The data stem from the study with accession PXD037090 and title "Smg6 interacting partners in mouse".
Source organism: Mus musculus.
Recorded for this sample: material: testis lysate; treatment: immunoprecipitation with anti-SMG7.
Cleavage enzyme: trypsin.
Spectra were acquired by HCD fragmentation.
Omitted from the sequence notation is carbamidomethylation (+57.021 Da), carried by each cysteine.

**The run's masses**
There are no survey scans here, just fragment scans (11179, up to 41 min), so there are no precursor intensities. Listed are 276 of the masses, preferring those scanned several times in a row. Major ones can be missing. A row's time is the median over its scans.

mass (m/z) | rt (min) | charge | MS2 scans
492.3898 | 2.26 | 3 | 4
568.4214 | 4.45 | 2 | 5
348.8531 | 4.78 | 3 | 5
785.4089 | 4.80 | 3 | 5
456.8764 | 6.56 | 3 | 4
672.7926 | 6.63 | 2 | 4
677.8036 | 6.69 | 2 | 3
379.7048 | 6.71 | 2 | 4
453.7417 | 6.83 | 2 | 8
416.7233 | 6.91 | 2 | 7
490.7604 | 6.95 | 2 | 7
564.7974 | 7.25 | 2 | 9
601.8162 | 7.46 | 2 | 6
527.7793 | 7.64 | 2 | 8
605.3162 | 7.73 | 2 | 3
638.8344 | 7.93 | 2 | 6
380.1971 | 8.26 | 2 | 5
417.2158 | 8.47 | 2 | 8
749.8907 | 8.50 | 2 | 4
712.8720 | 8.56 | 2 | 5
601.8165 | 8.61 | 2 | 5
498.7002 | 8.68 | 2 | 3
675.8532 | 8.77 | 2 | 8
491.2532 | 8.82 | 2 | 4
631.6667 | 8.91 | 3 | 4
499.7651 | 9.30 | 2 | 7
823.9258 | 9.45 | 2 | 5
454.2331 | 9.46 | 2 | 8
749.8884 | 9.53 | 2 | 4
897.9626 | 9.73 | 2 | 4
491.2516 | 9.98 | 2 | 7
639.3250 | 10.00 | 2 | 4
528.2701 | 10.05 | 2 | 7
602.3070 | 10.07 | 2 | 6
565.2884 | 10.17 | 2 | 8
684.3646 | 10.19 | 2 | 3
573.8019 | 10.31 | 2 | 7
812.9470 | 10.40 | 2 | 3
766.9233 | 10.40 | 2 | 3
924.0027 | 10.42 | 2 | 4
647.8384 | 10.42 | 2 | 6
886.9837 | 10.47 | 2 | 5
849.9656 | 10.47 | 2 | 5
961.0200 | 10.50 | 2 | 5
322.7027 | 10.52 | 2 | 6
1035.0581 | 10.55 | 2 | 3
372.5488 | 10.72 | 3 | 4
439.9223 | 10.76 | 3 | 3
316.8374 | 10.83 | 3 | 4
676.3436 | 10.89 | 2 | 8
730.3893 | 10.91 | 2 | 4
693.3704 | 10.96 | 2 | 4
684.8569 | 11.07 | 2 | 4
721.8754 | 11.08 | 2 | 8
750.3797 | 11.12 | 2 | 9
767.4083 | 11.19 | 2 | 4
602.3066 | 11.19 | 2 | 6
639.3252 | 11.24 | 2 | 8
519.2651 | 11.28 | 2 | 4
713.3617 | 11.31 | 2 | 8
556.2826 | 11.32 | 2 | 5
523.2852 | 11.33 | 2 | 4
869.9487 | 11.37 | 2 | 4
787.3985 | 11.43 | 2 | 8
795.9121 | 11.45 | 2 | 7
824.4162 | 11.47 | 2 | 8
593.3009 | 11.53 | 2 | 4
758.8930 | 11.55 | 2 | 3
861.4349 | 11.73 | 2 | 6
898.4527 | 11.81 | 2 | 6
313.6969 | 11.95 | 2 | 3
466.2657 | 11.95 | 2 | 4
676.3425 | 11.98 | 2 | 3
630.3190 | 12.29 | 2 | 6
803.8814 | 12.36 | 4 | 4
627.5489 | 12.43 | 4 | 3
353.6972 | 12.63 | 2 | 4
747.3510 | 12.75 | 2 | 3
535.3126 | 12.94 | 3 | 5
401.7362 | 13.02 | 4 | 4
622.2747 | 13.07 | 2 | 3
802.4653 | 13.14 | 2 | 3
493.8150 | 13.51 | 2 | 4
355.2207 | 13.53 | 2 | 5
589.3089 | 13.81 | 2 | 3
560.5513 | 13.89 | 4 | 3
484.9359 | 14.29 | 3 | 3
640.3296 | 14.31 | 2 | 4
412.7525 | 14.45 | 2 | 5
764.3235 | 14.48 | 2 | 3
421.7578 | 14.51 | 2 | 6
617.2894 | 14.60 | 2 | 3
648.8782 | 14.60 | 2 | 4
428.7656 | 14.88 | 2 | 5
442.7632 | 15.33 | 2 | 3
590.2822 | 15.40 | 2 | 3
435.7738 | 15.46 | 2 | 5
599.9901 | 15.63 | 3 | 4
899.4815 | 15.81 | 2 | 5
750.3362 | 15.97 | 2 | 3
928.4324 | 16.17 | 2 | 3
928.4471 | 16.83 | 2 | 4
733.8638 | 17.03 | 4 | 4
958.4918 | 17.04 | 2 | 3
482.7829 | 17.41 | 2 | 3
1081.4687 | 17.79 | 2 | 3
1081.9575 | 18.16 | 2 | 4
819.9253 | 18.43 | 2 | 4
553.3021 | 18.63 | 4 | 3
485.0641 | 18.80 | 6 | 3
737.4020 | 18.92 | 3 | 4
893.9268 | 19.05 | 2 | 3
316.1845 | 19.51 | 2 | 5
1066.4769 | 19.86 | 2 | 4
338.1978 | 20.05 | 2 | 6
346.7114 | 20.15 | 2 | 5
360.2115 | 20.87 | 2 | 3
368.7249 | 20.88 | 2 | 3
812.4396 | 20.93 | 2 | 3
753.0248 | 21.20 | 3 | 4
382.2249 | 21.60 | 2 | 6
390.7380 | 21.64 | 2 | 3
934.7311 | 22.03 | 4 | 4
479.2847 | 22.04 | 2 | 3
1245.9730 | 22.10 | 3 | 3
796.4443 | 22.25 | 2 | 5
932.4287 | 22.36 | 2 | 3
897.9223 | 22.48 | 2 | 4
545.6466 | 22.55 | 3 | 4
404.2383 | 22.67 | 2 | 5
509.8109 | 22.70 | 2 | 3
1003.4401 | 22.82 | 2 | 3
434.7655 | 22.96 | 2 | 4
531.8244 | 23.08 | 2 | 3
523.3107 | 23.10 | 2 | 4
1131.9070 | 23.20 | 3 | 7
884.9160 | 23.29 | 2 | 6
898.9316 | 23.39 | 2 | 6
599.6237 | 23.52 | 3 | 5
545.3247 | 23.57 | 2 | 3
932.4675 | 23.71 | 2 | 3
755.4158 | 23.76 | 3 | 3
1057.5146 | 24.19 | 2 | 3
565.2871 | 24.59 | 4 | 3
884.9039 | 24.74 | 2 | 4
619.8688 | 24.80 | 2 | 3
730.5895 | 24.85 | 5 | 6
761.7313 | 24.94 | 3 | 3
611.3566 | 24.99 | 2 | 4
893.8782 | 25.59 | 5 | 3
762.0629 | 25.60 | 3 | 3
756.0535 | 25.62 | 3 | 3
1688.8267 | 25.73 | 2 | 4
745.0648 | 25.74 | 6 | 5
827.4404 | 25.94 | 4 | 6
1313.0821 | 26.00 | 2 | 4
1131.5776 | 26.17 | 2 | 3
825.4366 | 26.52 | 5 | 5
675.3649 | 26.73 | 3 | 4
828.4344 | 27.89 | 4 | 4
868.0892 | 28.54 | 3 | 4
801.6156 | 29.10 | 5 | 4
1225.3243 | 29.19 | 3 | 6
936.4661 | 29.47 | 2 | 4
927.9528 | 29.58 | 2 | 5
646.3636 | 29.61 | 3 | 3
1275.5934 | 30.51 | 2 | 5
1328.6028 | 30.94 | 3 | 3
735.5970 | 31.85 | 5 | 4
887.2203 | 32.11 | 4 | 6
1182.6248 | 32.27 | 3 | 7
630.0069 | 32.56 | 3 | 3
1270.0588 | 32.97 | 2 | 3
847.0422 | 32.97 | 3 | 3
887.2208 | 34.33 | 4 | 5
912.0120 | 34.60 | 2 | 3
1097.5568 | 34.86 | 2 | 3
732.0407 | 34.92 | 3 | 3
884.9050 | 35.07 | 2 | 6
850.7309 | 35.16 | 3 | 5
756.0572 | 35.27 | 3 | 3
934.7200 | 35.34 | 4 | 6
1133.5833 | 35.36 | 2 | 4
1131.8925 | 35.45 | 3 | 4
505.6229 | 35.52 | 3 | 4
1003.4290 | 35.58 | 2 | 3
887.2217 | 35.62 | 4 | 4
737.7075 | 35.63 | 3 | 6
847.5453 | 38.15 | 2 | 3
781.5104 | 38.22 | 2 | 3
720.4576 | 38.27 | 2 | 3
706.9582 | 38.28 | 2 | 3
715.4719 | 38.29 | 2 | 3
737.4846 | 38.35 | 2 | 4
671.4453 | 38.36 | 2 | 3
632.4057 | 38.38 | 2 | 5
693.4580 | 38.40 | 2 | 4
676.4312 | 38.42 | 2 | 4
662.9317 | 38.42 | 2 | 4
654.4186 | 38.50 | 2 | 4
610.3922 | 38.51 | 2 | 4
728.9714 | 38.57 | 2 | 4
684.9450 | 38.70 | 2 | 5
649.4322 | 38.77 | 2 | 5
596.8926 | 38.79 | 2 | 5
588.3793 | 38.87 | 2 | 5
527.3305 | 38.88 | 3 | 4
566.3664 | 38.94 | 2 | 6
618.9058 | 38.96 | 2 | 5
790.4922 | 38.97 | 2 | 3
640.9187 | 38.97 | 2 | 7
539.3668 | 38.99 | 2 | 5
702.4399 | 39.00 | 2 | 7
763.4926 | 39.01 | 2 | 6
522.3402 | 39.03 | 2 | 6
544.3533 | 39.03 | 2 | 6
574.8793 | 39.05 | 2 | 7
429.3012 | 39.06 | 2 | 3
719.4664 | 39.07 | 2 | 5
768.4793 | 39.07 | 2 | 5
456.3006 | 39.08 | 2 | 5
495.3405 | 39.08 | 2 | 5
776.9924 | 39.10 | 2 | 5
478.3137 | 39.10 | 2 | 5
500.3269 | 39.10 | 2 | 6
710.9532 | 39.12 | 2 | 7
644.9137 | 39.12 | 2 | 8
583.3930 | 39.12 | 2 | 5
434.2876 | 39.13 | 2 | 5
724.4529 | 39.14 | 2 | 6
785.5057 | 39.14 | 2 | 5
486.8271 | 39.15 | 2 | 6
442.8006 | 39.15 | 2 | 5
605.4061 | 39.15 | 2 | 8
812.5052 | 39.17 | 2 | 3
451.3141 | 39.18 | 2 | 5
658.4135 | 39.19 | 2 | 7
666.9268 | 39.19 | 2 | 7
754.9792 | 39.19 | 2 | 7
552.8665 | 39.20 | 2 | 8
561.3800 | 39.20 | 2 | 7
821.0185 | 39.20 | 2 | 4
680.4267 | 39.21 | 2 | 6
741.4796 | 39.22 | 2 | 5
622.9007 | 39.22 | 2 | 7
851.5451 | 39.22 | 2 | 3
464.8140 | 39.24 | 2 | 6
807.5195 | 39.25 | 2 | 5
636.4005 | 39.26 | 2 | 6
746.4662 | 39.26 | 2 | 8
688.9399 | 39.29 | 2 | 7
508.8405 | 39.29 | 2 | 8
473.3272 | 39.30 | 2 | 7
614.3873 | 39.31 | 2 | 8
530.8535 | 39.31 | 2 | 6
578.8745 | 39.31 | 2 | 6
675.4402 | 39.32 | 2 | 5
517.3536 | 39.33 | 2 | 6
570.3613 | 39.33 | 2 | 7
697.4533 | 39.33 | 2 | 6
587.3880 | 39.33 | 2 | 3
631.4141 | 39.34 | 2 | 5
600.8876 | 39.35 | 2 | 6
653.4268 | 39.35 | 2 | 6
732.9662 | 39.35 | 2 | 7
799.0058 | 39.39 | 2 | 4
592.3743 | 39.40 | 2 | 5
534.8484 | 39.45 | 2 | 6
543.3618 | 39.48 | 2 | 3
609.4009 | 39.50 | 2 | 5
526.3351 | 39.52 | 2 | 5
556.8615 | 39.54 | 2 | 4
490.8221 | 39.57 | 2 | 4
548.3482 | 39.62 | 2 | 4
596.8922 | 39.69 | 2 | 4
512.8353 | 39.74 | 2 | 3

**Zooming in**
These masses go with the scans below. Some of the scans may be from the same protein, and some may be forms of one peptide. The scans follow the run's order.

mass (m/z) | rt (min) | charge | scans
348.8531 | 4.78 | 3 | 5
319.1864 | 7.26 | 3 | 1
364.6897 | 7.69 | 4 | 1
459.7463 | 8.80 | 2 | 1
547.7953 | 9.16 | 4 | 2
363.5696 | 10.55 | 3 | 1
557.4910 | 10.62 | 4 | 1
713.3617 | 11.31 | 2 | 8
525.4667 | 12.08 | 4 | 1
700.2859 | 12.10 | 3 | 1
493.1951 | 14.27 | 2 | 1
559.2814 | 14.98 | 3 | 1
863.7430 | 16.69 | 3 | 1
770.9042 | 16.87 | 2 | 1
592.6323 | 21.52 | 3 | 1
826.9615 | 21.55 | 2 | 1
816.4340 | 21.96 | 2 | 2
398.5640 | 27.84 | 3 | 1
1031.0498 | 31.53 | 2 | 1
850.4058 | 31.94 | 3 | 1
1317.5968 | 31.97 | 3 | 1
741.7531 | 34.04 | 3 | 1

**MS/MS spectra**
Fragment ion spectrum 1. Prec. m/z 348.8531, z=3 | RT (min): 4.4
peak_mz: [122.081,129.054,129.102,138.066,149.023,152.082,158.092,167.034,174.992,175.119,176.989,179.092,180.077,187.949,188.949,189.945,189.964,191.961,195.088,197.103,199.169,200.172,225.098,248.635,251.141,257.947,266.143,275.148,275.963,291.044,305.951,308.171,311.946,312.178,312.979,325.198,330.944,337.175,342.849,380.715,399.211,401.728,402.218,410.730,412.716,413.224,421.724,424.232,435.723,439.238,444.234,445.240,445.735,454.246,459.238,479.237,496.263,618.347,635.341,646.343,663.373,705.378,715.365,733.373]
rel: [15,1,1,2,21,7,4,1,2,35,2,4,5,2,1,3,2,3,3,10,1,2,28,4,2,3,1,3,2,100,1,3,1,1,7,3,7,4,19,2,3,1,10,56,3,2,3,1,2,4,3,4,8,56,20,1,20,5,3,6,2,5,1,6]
Peak labels: 175.119 is y1, 312.178 is y2, 399.211 is y3, 496.263 is y4, 248.635 is y4²⁺, 410.730 is y7²⁺, 454.246 is y8²⁺, 225.098 is b2, 275.148 is b5²⁺, 646.343 is b6, 733.373 is b7, 435.723 is b8²⁺, 158.092 is y1-NH3, 479.237 is y4-NH3, 635.341 is y5-NH3, 401.728 is y7-H2O²⁺, 402.218 is y7-NH3²⁺, 445.240 is y8-H2O²⁺, 445.735 is y8-NH3²⁺, 266.143 is b5-H2O²⁺, 715.365 is b7-H2O, 197.103 is a2, 618.347 is a6, 705.378 is a7, 342.849 is prec-H2O³⁺, 325.198 is internal PAR
Proposed peptide: HSPARPSHR, firm, 99%

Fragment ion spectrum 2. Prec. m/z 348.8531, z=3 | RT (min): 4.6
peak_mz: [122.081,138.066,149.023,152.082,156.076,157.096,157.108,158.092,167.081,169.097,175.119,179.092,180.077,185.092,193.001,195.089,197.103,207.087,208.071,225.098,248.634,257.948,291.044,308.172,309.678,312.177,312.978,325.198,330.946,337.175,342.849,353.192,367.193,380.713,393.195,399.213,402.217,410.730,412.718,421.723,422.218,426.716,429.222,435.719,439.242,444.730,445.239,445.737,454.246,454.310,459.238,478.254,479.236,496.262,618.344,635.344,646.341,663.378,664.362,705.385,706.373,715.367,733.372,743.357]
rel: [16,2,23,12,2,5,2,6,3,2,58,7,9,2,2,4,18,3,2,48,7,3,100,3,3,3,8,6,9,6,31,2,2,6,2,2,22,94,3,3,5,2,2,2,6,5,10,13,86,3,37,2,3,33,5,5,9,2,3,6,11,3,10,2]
The same precursor as scan 1 and at about the same time. Shared peaks include that scan's b8²⁺, y1, y2, y3, y4, y4²⁺, y7²⁺ and y8²⁺.
Peak labels: 175.119 is y1, 312.177 is y2, 399.213 is y3, 496.262 is y4, 248.634 is y4²⁺, 410.730 is y7²⁺, 454.246 is y8²⁺, 225.098 is b2, 646.341 is b6, 733.372 is b7, 367.193 is b7²⁺, 435.719 is b8²⁺, 157.108 is y1-H2O, 158.092 is y1-NH3, 478.254 is y4-H2O, 479.236 is y4-NH3, 705.385 is y6-H2O, 706.373 is y6-NH3, 402.217 is y7-NH3²⁺, 445.239 is y8-H2O²⁺, 445.737 is y8-NH3²⁺, 207.087 is b2-H2O, 715.367 is b7-H2O, 426.716 is b8-H2O²⁺, 197.103 is a2, 618.344 is a6, 342.849 is prec-H2O³⁺, 157.096 is internal SP-CO, 167.081 is internal SP-H2O, 169.097 is internal PA, 185.092 is internal SP, 325.198 is internal PAR
Proposed peptide: HSPARPSHR, firm, 99%

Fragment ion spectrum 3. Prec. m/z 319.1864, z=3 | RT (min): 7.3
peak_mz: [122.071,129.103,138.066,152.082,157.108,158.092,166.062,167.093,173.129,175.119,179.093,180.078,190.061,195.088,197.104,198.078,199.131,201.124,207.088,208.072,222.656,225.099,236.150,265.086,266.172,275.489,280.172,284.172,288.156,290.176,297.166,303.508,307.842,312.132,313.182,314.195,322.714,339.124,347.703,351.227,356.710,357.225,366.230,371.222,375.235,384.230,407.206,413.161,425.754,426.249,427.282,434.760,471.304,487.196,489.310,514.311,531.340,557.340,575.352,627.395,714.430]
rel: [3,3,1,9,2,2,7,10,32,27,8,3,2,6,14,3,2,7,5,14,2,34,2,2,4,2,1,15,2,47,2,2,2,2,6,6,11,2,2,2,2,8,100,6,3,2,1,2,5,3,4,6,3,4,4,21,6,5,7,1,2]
Peak labels: 175.119 is y1, 222.656 is y3²⁺, 531.340 is y4, 266.172 is y4²⁺, 322.714 is y5²⁺, 366.230 is y6²⁺, 434.760 is y7²⁺, 290.176 is y7³⁺, 225.099 is b2, 312.132 is b3, 157.108 is y1-H2O, 158.092 is y1-NH3, 314.195 is y2-NH3, 427.282 is y3-NH3, 514.311 is y4-NH3, 627.395 is y5-NH3, 714.430 is y6-NH3, 357.225 is y6-H2O²⁺, 425.754 is y7-H2O²⁺, 426.249 is y7-NH3²⁺, 207.088 is b2-H2O, 407.206 is b4-H2O, 197.104 is a2, 313.182 is prec-H2O³⁺, 173.129 is internal SL-CO, 201.124 is internal SL, 288.156 is internal SLS
Proposed peptide: SHSLSIRR, firm, 99%

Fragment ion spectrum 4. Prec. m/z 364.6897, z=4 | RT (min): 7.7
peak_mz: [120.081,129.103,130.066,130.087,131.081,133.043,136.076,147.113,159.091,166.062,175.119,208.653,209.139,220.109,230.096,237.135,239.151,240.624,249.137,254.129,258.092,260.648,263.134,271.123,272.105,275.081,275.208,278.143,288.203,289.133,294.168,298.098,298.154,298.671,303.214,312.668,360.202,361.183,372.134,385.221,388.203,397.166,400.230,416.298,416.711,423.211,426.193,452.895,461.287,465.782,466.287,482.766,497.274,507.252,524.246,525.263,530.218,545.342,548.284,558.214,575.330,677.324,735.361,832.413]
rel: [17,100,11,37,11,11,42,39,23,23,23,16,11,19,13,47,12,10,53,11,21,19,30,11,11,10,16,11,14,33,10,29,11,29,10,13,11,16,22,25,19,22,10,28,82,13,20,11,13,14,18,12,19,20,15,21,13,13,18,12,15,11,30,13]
Peak labels: 147.113 is y1, 275.208 is y2, 461.287 is y3, 575.330 is y4, 735.361 is y5, 832.413 is y6, 416.711 is y6²⁺, 278.143 is y6³⁺, 452.895 is y10³⁺, 237.135 is b2, 397.166 is b3, 525.263 is b4, 263.134 is b4²⁺, 312.668 is b5²⁺, 129.103 is y1-H2O, 130.087 is y1-NH3, 507.252 is b4-H2O, 254.129 is b4-H2O²⁺, 209.139 is a2, 372.134 is internal PCN, 388.203 is internal CKV, 426.193 is internal HCK, 558.214 is internal PCNW, 133.043 is immonium C(cam), 159.091 is immonium W
Proposed peptide: VHCKVPCNWKK, firm, 99%
Likely also present: VREYELRK [z=3] - 303.214 is y2, 385.221 is b3, 416.298 is y3, 545.342 is y4, 548.284 is b4, 677.324 is b5

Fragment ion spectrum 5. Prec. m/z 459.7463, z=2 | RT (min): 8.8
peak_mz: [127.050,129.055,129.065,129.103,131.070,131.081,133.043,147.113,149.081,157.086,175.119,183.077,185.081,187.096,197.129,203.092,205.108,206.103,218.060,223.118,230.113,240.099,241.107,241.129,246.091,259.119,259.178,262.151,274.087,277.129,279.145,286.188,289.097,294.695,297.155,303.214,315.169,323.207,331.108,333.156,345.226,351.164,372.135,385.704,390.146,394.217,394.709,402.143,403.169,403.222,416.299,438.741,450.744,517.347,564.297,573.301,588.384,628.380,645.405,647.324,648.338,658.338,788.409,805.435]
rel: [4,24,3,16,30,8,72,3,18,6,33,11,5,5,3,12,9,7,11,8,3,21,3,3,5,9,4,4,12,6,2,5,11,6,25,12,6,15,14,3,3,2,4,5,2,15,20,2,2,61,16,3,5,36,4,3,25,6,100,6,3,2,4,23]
Peak labels: 175.119 is y1, 303.214 is y2, 416.299 is y3, 517.347 is y4, 259.178 is y4²⁺, 588.384 is y5, 294.695 is y5²⁺, 645.405 is y6, 323.207 is y6²⁺, 805.435 is y7, 403.222 is y7²⁺, 274.087 is b2, 331.108 is b3, 402.143 is b4, 286.188 is y2-NH3, 628.380 is y6-NH3, 788.409 is y7-NH3, 394.217 is y7-H2O²⁺, 394.709 is y7-NH3²⁺, 246.091 is a2, 450.744 is prec-H2O²⁺, 129.065 is internal GA, 218.060 is internal CG, 230.113 is internal GAT, 289.097 is internal CGA, 390.146 is internal CGAT, 133.043 is immonium C(cam)
Proposed peptide: [+42.0106]-ACGATLKR, firm, 99%

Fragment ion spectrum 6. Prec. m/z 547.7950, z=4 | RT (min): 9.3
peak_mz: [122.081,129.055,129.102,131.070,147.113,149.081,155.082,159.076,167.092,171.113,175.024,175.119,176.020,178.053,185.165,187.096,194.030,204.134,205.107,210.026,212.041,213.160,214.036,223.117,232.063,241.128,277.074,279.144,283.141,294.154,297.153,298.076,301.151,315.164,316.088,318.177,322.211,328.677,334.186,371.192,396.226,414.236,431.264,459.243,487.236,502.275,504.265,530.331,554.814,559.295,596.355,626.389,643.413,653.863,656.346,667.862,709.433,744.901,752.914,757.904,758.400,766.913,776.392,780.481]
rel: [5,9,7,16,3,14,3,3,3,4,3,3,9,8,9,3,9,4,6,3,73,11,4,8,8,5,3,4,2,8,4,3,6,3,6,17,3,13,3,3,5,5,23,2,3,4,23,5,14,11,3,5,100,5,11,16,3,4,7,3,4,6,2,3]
Peak labels: 175.119 is y1, 502.275 is y6, 559.295 is y7, 656.346 is y8, 328.677 is y8²⁺, 213.160 is b2, 554.814 is b10²⁺, 667.862 is b12²⁺, 766.913 is b14²⁺, 757.904 is b14-H2O²⁺, 758.400 is b14-NH3²⁺, 185.165 is a2
Proposed peptide: VLRPAGRTEQPEPTPGAGGAAR, good, 90%

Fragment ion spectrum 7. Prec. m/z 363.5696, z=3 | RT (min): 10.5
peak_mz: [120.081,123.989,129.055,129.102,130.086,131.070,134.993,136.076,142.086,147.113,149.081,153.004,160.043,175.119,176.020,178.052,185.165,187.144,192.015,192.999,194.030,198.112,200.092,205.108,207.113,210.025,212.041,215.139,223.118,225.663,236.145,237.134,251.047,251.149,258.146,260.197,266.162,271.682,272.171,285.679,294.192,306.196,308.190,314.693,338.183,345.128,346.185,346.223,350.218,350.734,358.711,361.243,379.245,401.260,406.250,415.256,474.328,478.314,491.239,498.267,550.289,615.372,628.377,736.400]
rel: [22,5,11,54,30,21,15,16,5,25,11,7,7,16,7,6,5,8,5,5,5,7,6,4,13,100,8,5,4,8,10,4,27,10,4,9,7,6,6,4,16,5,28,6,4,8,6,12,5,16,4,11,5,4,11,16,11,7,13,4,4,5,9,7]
Peak labels: 147.113 is y1, 260.197 is y2, 361.243 is y3, 474.328 is y4, 306.196 is y5²⁺, 266.162 is b2, 379.245 is b3, 478.314 is b4, 615.372 is b5, 308.190 is b5²⁺, 415.256 is b7²⁺, 129.102 is y1-H2O, 130.086 is y1-NH3, 406.250 is b7-H2O²⁺, 350.218 is internal LVH
Proposed peptide: HKLVHLTLK, firm, 99%

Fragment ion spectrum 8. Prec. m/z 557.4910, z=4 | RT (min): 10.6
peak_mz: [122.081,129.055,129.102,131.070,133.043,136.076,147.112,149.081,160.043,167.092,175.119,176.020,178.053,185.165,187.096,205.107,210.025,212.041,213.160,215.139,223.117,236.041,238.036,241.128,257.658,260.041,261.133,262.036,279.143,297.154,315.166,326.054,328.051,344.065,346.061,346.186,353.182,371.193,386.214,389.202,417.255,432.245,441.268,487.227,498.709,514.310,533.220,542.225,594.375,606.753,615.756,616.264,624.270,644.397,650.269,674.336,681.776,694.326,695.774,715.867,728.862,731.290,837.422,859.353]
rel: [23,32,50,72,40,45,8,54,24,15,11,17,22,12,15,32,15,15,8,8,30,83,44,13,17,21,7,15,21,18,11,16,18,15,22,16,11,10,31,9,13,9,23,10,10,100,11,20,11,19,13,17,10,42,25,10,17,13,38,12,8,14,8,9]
Peak labels: 147.112 is y1, 417.255 is y4, 514.310 is y5, 257.658 is y5²⁺, 674.336 is y6, 487.227 is b5, 616.264 is b6, 731.290 is b7, 859.353 is b9, 498.709 is b10²⁺, 542.225 is b11²⁺, 615.756 is b12²⁺, 695.774 is b13²⁺, 129.102 is y1-H2O, 533.220 is b11-H2O²⁺, 606.753 is b12-H2O²⁺, 133.043 is immonium C(cam), 136.076 is immonium Y
Proposed peptide: RSDAGEDAGHSFCYCPGGRK, firm, 99%

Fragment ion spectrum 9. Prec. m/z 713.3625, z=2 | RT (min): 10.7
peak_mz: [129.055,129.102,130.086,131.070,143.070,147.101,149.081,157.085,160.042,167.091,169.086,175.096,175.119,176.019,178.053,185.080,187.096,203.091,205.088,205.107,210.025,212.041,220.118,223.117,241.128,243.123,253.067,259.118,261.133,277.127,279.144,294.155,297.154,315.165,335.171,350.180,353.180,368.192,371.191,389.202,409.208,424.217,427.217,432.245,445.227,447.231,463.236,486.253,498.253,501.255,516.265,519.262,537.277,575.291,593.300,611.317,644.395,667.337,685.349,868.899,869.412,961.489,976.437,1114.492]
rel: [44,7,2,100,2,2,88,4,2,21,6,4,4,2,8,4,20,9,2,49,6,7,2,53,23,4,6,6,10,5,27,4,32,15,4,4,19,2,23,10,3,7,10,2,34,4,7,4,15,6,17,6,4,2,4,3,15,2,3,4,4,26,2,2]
Peak labels: nothing assigned
Proposed peptide: unidentified

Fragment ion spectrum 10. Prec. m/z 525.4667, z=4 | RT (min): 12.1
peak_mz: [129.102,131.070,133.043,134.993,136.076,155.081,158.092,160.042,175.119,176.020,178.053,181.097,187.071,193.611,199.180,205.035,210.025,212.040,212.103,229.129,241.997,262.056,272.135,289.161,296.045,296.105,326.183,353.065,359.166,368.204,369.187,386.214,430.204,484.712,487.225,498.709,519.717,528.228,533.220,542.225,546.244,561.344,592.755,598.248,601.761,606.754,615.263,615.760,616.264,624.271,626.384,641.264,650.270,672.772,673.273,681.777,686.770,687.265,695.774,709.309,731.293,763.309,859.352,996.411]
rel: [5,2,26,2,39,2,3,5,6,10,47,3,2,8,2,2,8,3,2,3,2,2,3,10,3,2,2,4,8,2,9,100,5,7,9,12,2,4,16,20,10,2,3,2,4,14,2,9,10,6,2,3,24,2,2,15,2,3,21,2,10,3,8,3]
Relative to scan 8, the neutral mass is about 128.10 Da lighter. Shared peaks include that scan's b5, b6, b7, b9, b10²⁺, b11²⁺, b12²⁺ and b13²⁺. Moved by the same mass, divided by the ion's charge: that scan's y4 to 289.161 (y3 here), y5 to 386.214 (y4 here), y5²⁺ to 193.611 (y4²⁺ here), y6 to 546.244 (y5 here).
Peak labels: 175.119 is y1, 289.161 is y3, 386.214 is y4, 193.611 is y4²⁺, 546.244 is y5, 709.309 is y6, 359.166 is b3, 430.204 is b4, 487.225 is b5, 616.264 is b6, 731.293 is b7, 859.352 is b9, 996.411 is b10, 498.709 is b10²⁺, 542.225 is b11²⁺, 615.760 is b12²⁺, 695.774 is b13²⁺, 158.092 is y1-NH3, 272.135 is y3-NH3, 368.204 is y4-H2O, 369.187 is y4-NH3, 533.220 is b11-H2O²⁺, 606.754 is b12-H2O²⁺, 686.770 is b13-H2O²⁺, 687.265 is b13-NH3²⁺, 155.081 is internal PG, 187.071 is internal DA, 212.103 is internal PGG, 133.043 is immonium C(cam), 136.076 is immonium Y
Proposed peptide: RSDAGEDAGHSFCYCPGGR, firm, 99%

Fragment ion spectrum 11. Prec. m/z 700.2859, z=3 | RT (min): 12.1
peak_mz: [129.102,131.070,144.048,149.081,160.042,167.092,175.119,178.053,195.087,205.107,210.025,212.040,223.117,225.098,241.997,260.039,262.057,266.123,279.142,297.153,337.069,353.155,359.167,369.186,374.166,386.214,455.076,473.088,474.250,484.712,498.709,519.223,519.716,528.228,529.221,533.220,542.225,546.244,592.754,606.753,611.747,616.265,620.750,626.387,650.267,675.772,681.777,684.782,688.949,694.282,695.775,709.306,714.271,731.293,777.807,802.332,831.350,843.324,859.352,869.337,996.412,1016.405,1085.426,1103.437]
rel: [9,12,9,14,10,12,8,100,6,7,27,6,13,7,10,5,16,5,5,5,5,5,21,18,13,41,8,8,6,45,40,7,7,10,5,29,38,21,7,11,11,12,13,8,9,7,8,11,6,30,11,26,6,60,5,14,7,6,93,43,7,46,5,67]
Same neutral mass as scan 10, in a different charge state and at about the same time. Shared peaks include that scan's b10, b10²⁺, b11²⁺, b13²⁺, y1, y4, y5 and y6.
Peak labels: 175.119 is y1, 386.214 is y4, 546.244 is y5, 709.306 is y6, 869.337 is y7, 1016.405 is y8, 1103.437 is y9, 620.750 is y10²⁺, 684.782 is y12²⁺, 359.167 is b3, 616.265 is b6, 731.293 is b7, 802.332 is b8, 859.352 is b9, 996.412 is b10, 498.709 is b10²⁺, 542.225 is b11²⁺, 695.775 is b13²⁺, 369.186 is y4-NH3, 529.221 is y5-NH3, 1085.426 is y9-H2O, 611.747 is y10-H2O²⁺, 675.772 is y12-H2O²⁺, 714.271 is b7-NH3, 533.220 is b11-H2O²⁺, 606.753 is b12-H2O²⁺, 694.282 is prec-H2O³⁺, 167.092 is internal GH-CO, 195.087 is internal GH, 225.098 is internal HS, 266.123 is internal AGH, 353.155 is internal AGHS
Proposed peptide: RSDAGEDAGHSFCYCPGGR, firm, 99%

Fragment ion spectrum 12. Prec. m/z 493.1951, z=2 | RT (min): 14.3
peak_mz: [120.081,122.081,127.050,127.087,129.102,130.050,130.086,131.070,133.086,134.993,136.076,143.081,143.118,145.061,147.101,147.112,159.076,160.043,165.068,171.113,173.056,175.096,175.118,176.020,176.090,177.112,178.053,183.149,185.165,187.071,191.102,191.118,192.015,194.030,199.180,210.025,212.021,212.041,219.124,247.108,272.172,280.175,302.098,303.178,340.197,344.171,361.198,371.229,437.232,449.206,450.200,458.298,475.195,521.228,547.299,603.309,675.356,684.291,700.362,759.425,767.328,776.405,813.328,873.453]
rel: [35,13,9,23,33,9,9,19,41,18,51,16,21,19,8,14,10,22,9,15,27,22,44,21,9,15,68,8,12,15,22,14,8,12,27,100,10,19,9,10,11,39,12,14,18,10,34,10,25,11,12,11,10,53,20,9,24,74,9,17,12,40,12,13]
Peak labels: 175.118 is y1, 361.198 is y2, 521.228 is y3, 684.291 is y4, 813.328 is y5, 173.056 is b2, 302.098 is b3, 344.171 is y2-NH3, 145.061 is a2, 136.076 is immonium Y
Proposed peptide: DGEYCWR, firm, 99%

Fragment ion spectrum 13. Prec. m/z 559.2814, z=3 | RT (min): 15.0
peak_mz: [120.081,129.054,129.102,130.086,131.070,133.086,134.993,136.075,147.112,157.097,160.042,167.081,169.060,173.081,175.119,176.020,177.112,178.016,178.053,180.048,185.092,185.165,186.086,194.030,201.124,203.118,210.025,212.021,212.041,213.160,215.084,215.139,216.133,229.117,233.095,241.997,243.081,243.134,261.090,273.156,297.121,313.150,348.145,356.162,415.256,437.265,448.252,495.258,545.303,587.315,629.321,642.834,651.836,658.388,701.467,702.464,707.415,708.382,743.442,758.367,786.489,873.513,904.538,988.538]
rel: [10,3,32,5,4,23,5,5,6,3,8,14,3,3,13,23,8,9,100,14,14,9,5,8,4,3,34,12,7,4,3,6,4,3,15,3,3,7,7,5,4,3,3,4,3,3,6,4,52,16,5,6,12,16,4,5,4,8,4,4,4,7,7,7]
Peak labels: 175.119 is y1, 448.252 is y4, 545.303 is y5, 273.156 is y5²⁺, 658.388 is y6, 786.489 is y7, 873.513 is y8, 437.265 is y8²⁺, 988.538 is y9, 587.315 is y11²⁺, 651.836 is y12²⁺, 708.382 is y13²⁺, 261.090 is b2, 642.834 is y12-H2O²⁺, 243.081 is b2-H2O, 356.162 is b3-H2O, 233.095 is a2
Proposed peptide: EMLEGQDSKLPSSVR, firm, 99%

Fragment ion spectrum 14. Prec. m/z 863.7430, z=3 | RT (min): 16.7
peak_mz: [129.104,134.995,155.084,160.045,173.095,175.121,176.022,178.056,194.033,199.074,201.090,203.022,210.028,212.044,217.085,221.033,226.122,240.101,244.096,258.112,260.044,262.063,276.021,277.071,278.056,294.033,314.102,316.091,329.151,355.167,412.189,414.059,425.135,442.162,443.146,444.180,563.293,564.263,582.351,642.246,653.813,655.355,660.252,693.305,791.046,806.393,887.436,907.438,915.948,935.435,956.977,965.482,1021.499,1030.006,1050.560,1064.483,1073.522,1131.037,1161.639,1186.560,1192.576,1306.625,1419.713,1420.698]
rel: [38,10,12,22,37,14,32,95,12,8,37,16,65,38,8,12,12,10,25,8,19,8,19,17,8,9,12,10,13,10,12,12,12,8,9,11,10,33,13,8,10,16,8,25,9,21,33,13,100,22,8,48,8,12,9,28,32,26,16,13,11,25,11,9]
Peak labels: 175.121 is y1, 564.263 is y5, 693.305 is y6, 806.393 is y7, 935.435 is y8, 1064.483 is y9, 1192.576 is y10, 1306.625 is y11, 653.813 is y11²⁺, 1419.713 is y12, 887.436 is y15²⁺, 915.948 is y16²⁺, 965.482 is y17²⁺, 1030.006 is y18²⁺, 1073.522 is y19²⁺, 1131.037 is y20²⁺, 201.090 is b2, 329.151 is b3, 444.180 is b4, 660.252 is b6, 907.438 is y16-NH3²⁺, 956.977 is y17-NH3²⁺, 1021.499 is y18-NH3²⁺, 1186.560 is y21-NH3²⁺, 642.246 is b6-H2O, 173.095 is a2, 155.084 is internal GP, 199.074 is internal SE-H2O, 217.085 is internal SE, 226.122 is internal PQ, 240.101 is internal EQ-H2O, 244.096 is internal QD, 258.112 is internal EQ, 355.167 is internal PQE, 412.189 is internal GPQE
Proposed peptide: AEQDSEVGPQEINKEELEGNSMR, good, 90%

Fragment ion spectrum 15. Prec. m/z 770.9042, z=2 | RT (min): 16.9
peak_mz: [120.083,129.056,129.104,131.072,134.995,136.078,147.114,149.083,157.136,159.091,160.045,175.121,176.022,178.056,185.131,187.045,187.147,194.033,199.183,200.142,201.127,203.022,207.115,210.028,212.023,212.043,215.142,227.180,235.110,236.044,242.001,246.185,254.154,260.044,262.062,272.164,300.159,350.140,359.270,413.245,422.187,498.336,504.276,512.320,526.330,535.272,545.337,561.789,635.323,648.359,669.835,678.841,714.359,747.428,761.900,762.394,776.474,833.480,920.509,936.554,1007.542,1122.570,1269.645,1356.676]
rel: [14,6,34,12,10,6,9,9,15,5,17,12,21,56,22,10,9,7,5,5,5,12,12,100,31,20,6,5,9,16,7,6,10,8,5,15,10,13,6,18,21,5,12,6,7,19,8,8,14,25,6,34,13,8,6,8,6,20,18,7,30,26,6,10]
Peak labels: 175.121 is y1, 422.187 is y3, 535.272 is y4, 648.359 is y5, 833.480 is y7, 920.509 is y8, 1007.542 is y9, 504.276 is y9²⁺, 1122.570 is y10, 561.789 is y10²⁺, 1269.645 is y11, 635.323 is y11²⁺, 1356.676 is y12, 678.841 is y12²⁺, 714.359 is y13²⁺, 185.131 is b2, 272.164 is b3, 669.835 is y12-H2O²⁺, 254.154 is b3-H2O, 157.136 is a2, 761.900 is prec-H2O²⁺, 762.394 is prec-NH3²⁺, 350.140 is internal SFD, 120.083 is immonium F
Proposed peptide: LASFDSSGKLICSR, good, 90%

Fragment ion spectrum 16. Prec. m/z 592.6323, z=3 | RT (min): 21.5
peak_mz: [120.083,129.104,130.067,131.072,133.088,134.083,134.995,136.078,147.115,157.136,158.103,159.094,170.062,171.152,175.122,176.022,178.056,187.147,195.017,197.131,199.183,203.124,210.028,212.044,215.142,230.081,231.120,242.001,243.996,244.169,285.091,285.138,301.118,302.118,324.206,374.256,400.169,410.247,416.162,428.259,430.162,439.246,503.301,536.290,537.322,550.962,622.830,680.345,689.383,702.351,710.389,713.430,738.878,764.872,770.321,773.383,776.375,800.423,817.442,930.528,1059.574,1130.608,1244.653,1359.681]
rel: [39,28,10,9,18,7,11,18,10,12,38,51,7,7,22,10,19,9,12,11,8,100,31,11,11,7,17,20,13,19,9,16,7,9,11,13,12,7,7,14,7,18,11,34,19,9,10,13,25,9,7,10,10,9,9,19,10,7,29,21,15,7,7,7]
Peak labels: 147.115 is y1, 374.256 is y3, 503.301 is y4, 689.383 is y5, 817.442 is y6, 930.528 is y7, 1059.574 is y8, 1130.608 is y9, 1244.653 is y10, 622.830 is y10²⁺, 1359.681 is y11, 680.345 is y11²⁺, 773.383 is y12²⁺, 231.120 is b2, 129.104 is y1-H2O, 800.423 is y6-NH3, 764.872 is y12-NH3²⁺, 203.124 is a2, 301.118 is internal DNA, 416.162 is internal WDN, 430.162 is internal DNAE, 159.094 is immonium W
Proposed peptide: MVWDNAEIQWEARK, good, 90%

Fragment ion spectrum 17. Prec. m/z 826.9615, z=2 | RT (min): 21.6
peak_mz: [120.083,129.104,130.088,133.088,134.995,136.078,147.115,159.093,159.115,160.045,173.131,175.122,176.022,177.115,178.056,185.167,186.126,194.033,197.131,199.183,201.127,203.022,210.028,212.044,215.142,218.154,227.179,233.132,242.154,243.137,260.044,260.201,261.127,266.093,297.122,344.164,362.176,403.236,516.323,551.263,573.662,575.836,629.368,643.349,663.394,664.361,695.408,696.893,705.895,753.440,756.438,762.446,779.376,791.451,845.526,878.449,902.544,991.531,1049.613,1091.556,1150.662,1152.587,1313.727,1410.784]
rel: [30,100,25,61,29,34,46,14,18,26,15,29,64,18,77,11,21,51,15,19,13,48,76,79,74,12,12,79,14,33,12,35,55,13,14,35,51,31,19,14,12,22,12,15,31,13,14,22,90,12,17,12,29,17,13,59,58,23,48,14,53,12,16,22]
Peak labels: 147.115 is y1, 260.201 is y2, 845.526 is y8, 902.544 is y9, 1049.613 is y10, 1150.662 is y11, 575.836 is y11²⁺, 1313.727 is y12, 1410.784 is y13, 705.895 is y13²⁺, 243.137 is b2, 129.104 is y1-H2O, 130.088 is y1-NH3, 696.893 is y13-H2O²⁺, 215.142 is a2, 344.164 is internal PYT-H2O, 362.176 is internal PYT, 120.083 is immonium F, 136.078 is immonium Y
Proposed peptide: ELPYTFGGGTKLEIK, good, 90%

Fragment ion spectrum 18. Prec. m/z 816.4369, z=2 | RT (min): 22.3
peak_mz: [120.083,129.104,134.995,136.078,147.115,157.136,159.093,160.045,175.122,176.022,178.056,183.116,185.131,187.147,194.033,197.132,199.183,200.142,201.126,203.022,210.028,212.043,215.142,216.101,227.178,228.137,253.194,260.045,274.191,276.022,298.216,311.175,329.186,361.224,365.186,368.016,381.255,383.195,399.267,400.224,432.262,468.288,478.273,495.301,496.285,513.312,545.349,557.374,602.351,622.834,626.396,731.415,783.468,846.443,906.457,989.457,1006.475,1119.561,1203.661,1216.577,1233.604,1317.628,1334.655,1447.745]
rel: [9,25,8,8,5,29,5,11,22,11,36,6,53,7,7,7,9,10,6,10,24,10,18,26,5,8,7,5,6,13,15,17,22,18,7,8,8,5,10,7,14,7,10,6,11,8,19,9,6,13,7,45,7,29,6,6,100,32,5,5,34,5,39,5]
Peak labels: 175.122 is y1, 274.191 is y2, 361.224 is y3, 432.262 is y4, 545.349 is y5, 731.415 is y7, 846.443 is y8, 1006.475 is y9, 1119.561 is y10, 1233.604 is y11, 1334.655 is y12, 1447.745 is y13, 185.131 is b2, 298.216 is b3, 399.267 is b4, 513.312 is b5, 626.396 is b6, 989.457 is y9-NH3, 1216.577 is y11-NH3, 1317.628 is y12-NH3, 381.255 is b4-H2O, 495.301 is b5-H2O, 496.285 is b5-NH3, 157.136 is a2, 187.147 is internal IT-CO, 197.132 is internal IT-H2O, 199.183 is internal LI-CO, 200.142 is internal NI-CO, 215.142 is internal IT, 216.101 is internal TN, 227.178 is internal LI, 228.137 is internal NI, 311.175 is internal ITN-H2O, 329.186 is internal ITN
Proposed peptide: ALITNICDGELASVR, good, 90%

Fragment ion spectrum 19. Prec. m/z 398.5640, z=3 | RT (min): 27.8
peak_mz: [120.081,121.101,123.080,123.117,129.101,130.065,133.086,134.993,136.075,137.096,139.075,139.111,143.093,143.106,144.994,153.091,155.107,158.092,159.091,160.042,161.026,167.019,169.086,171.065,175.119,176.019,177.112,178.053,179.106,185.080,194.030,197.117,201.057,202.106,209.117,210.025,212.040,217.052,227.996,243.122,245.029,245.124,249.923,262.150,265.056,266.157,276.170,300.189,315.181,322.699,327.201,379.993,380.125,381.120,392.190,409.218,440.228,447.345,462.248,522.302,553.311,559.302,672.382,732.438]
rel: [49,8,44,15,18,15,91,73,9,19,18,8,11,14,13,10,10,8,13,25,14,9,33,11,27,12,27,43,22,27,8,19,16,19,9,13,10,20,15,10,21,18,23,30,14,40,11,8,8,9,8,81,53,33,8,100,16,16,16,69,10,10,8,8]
Peak labels: 175.119 is y1, 262.150 is y2, 409.218 is y3, 522.302 is y4, 732.438 is y6, 276.170 is b2, 462.248 is b3, 559.302 is b4, 672.382 is b5, 158.092 is y1-NH3, 245.124 is y2-NH3, 392.190 is y3-NH3, 120.081 is immonium F, 159.091 is immonium W
Proposed peptide: FKWPLLFSR, firm, 99%

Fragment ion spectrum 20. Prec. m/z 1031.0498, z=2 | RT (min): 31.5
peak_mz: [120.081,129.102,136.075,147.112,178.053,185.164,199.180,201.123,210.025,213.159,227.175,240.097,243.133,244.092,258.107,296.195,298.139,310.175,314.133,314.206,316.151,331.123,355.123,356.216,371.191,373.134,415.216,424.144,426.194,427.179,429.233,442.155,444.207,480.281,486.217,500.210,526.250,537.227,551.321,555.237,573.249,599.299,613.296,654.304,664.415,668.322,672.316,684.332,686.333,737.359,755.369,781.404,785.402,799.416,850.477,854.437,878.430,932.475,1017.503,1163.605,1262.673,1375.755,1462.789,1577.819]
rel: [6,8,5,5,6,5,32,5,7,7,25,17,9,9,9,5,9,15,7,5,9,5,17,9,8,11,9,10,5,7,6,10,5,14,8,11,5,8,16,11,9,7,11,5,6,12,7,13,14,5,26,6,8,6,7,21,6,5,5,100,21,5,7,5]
Peak labels: 147.112 is y1, 310.175 is y2, 480.281 is y4, 551.321 is y5, 850.477 is y7, 1163.605 is y10, 1262.673 is y11, 1375.755 is y12, 1462.789 is y13, 1577.819 is y14, 227.175 is b2, 356.216 is b3, 599.299 is b5, 686.333 is b6, 799.416 is b7, 129.102 is y1-H2O, 668.322 is b6-H2O, 781.404 is b7-H2O, 199.180 is a2, 185.164 is internal LV-CO, 201.123 is internal SL, 213.159 is internal LV, 240.097 is internal EQ-H2O, 243.133 is internal IE, 244.092 is internal QD, 258.107 is internal EQ, 298.139 is internal DSL-H2O, 314.133 is internal PSE, 316.151 is internal DSL, 331.123 is internal QDS, 355.123 is internal EQD-H2O, 371.191 is internal IEQ, 373.134 is internal EQD, 415.216 is internal DSLV, 444.207 is internal QDSL, 486.217 is internal IEQD, 500.210 is internal PSEW, 613.296 is internal PSEWL, 684.332 is internal PSEWLA, 136.075 is immonium Y
Proposed peptide: IIEQDSLVPSEWLAAVYK, firm, 99%

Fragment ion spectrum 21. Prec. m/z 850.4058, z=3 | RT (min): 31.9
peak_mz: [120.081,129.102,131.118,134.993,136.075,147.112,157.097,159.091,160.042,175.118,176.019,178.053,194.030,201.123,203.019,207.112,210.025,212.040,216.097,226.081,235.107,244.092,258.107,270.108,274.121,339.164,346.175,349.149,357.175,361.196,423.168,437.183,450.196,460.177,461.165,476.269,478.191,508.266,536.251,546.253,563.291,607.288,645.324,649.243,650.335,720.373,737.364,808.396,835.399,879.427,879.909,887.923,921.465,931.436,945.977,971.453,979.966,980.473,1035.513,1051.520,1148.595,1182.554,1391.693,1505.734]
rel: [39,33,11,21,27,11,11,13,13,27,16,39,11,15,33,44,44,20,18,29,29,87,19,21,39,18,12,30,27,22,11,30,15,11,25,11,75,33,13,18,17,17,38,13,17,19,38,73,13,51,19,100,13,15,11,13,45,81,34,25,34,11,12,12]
Peak labels: 175.118 is y1, 361.196 is y2, 508.266 is y3, 645.324 is y4, 921.465 is y6, 1035.513 is y7, 1148.595 is y8, 1391.693 is y10, 1505.734 is y11, 887.923 is y14²⁺, 931.436 is y15²⁺, 979.966 is y16²⁺, 235.107 is b2, 349.149 is b3, 478.191 is b4, 971.453 is y16-NH3²⁺, 460.177 is b4-H2O, 461.165 is b4-NH3, 207.112 is a2, 450.196 is a4, 216.097 is internal NE-CO, 226.081 is internal NE-H2O, 244.092 is internal NE, 270.108 is internal PGD, 339.164 is internal PSPG, 357.175 is internal NEI, 120.081 is immonium F, 136.075 is immonium Y, 159.091 is immonium W, 980.473 is y16²⁺+i
Proposed peptide: SFNEIPSPGDNGWLNLYHFWR, firm, 99%
Likely also present: LCYVALDFEQEMATAASSSSLEK [z=3] - 147.112 is y1, 274.121 is b2, 437.183 is b3, 476.269 is y4, 536.251 is b4, 607.288 is b5, 650.335 is y6, 720.373 is b6, 737.364 is y7, 835.399 is b7, 1051.520 is y11

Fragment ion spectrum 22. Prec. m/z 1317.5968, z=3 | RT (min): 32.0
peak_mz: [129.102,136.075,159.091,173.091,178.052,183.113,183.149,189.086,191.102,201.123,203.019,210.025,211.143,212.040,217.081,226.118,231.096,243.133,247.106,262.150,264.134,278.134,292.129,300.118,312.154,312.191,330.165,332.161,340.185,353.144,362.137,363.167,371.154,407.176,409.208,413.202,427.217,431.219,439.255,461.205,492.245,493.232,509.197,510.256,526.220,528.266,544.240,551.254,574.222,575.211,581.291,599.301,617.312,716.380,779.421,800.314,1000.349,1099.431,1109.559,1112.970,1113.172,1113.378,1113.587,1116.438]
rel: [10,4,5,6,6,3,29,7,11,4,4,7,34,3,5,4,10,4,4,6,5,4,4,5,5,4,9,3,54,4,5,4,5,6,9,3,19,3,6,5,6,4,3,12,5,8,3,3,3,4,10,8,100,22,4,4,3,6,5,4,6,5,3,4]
Peak labels: nothing assigned
Proposed peptide: none found

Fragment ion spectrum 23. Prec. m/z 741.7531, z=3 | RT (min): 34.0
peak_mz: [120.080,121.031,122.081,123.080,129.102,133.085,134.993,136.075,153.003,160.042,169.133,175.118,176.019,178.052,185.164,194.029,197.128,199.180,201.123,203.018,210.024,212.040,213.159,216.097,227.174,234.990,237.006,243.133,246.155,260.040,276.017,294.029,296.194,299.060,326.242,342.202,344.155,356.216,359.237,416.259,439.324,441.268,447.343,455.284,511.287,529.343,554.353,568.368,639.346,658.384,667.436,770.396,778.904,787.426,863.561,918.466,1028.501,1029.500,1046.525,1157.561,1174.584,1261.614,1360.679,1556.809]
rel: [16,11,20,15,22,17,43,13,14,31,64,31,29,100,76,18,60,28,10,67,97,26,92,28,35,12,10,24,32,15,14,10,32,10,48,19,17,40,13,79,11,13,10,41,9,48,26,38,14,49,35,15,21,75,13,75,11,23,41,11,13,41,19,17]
Peak labels: 175.118 is y1, 246.155 is y2, 359.237 is y3, 416.259 is y4, 529.343 is y5, 658.384 is y6, 787.426 is y7, 918.466 is y8, 1046.525 is y9, 1174.584 is y10, 1261.614 is y11, 1360.679 is y12, 1556.809 is y14, 778.904 is y14²⁺, 213.159 is b2, 326.242 is b3, 439.324 is b4, 568.368 is b5, 667.436 is b6, 863.561 is b8, 770.396 is y7-NH3, 1029.500 is y9-NH3, 1157.561 is y10-NH3, 185.164 is a2, 169.133 is internal VP-CO, 197.128 is internal VP, 199.180 is internal LL-CO, 216.097 is internal SQ, 227.174 is internal LL, 243.133 is internal LE, 296.194 is internal VPV, 342.202 is internal LEV, 344.155 is internal SQQ, 356.216 is internal LLE, 455.284 is internal VLLE, 511.287 is internal PVVSQ, 639.346 is internal PVVSQQ
Proposed peptide: LVLLEVPVVSQQMEELGLAR, firm, 99%

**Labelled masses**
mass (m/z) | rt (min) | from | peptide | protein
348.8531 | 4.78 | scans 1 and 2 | HSPARPSHR | Tnp2
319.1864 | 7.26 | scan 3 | SHSLSIRR | Wdr37
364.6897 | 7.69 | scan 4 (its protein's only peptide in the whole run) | VHCKVPCNWKK | Mdk (rests on one peptide)
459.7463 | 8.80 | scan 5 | [+42.0106]-ACGATLKR | Akirin2 (or a close relative)
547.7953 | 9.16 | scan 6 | VLRPAGRTEQPEPTPGAGGAAR | Gmcl1
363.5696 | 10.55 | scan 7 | HKLVHLTLK | Myo7a
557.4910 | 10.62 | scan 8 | RSDAGEDAGHSFCYCPGGRK | Gmcl1
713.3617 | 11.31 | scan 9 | not assigned | -
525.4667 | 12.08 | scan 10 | RSDAGEDAGHSFCYCPGGR | Gmcl1
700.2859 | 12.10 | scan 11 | RSDAGEDAGHSFCYCPGGR | Gmcl1
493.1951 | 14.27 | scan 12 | DGEYCWR | Gmcl1
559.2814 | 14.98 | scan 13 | EMLEGQDSKLPSSVR | Wdr37
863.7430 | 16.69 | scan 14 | AEQDSEVGPQEINKEELEGNSMR | Gmcl1
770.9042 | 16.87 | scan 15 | LASFDSSGKLICSR | Gmcl1
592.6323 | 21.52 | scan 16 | MVWDNAEIQWEARK | Art3
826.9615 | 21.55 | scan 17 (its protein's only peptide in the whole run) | ELPYTFGGGTKLEIK | Ig kappa chain V-II region 17S29.1 (P03976) (rests on one peptide)
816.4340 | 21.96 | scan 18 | ALITNICDGELASVR | Tdrd6
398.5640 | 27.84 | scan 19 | FKWPLLFSR | Myo7a
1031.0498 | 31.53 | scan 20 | IIEQDSLVPSEWLAAVYK | Gmcl1
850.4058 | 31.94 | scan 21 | SFNEIPSPGDNGWLNLYHFWR | Cyp11a1
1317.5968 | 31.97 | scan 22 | not assigned | -
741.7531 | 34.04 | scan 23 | LVLLEVPVVSQQMEELGLAR | Tdrd6

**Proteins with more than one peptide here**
- Scans 3 and 13: 2 peptides of WD repeat-containing protein 37 (Wdr37, Q8CBE3). These scans cover residues 20-27 and 41-55 of its 496 residues.
- Scans 6, 8, 10, 11, 12, 14, 15 and 20: 7 peptides of Germ cell-less protein-like 1 (Gmcl1, Q920G9). These scans cover residues 8-49, 346-363, 372-394, 402-408 and 456-469 of its 524 residues.
- Scans 7 and 19: 2 peptides of Unconventional myosin-VIIa (Myo7a, P97479). These scans cover residues 1109-1117 and 1464-1472 of its 2215 residues.
- Scans 18 and 23: 2 peptides of Tudor domain-containing protein 6 (Tdrd6, P61407). These scans cover residues 179-198 and 1590-1604 of its 2134 residues.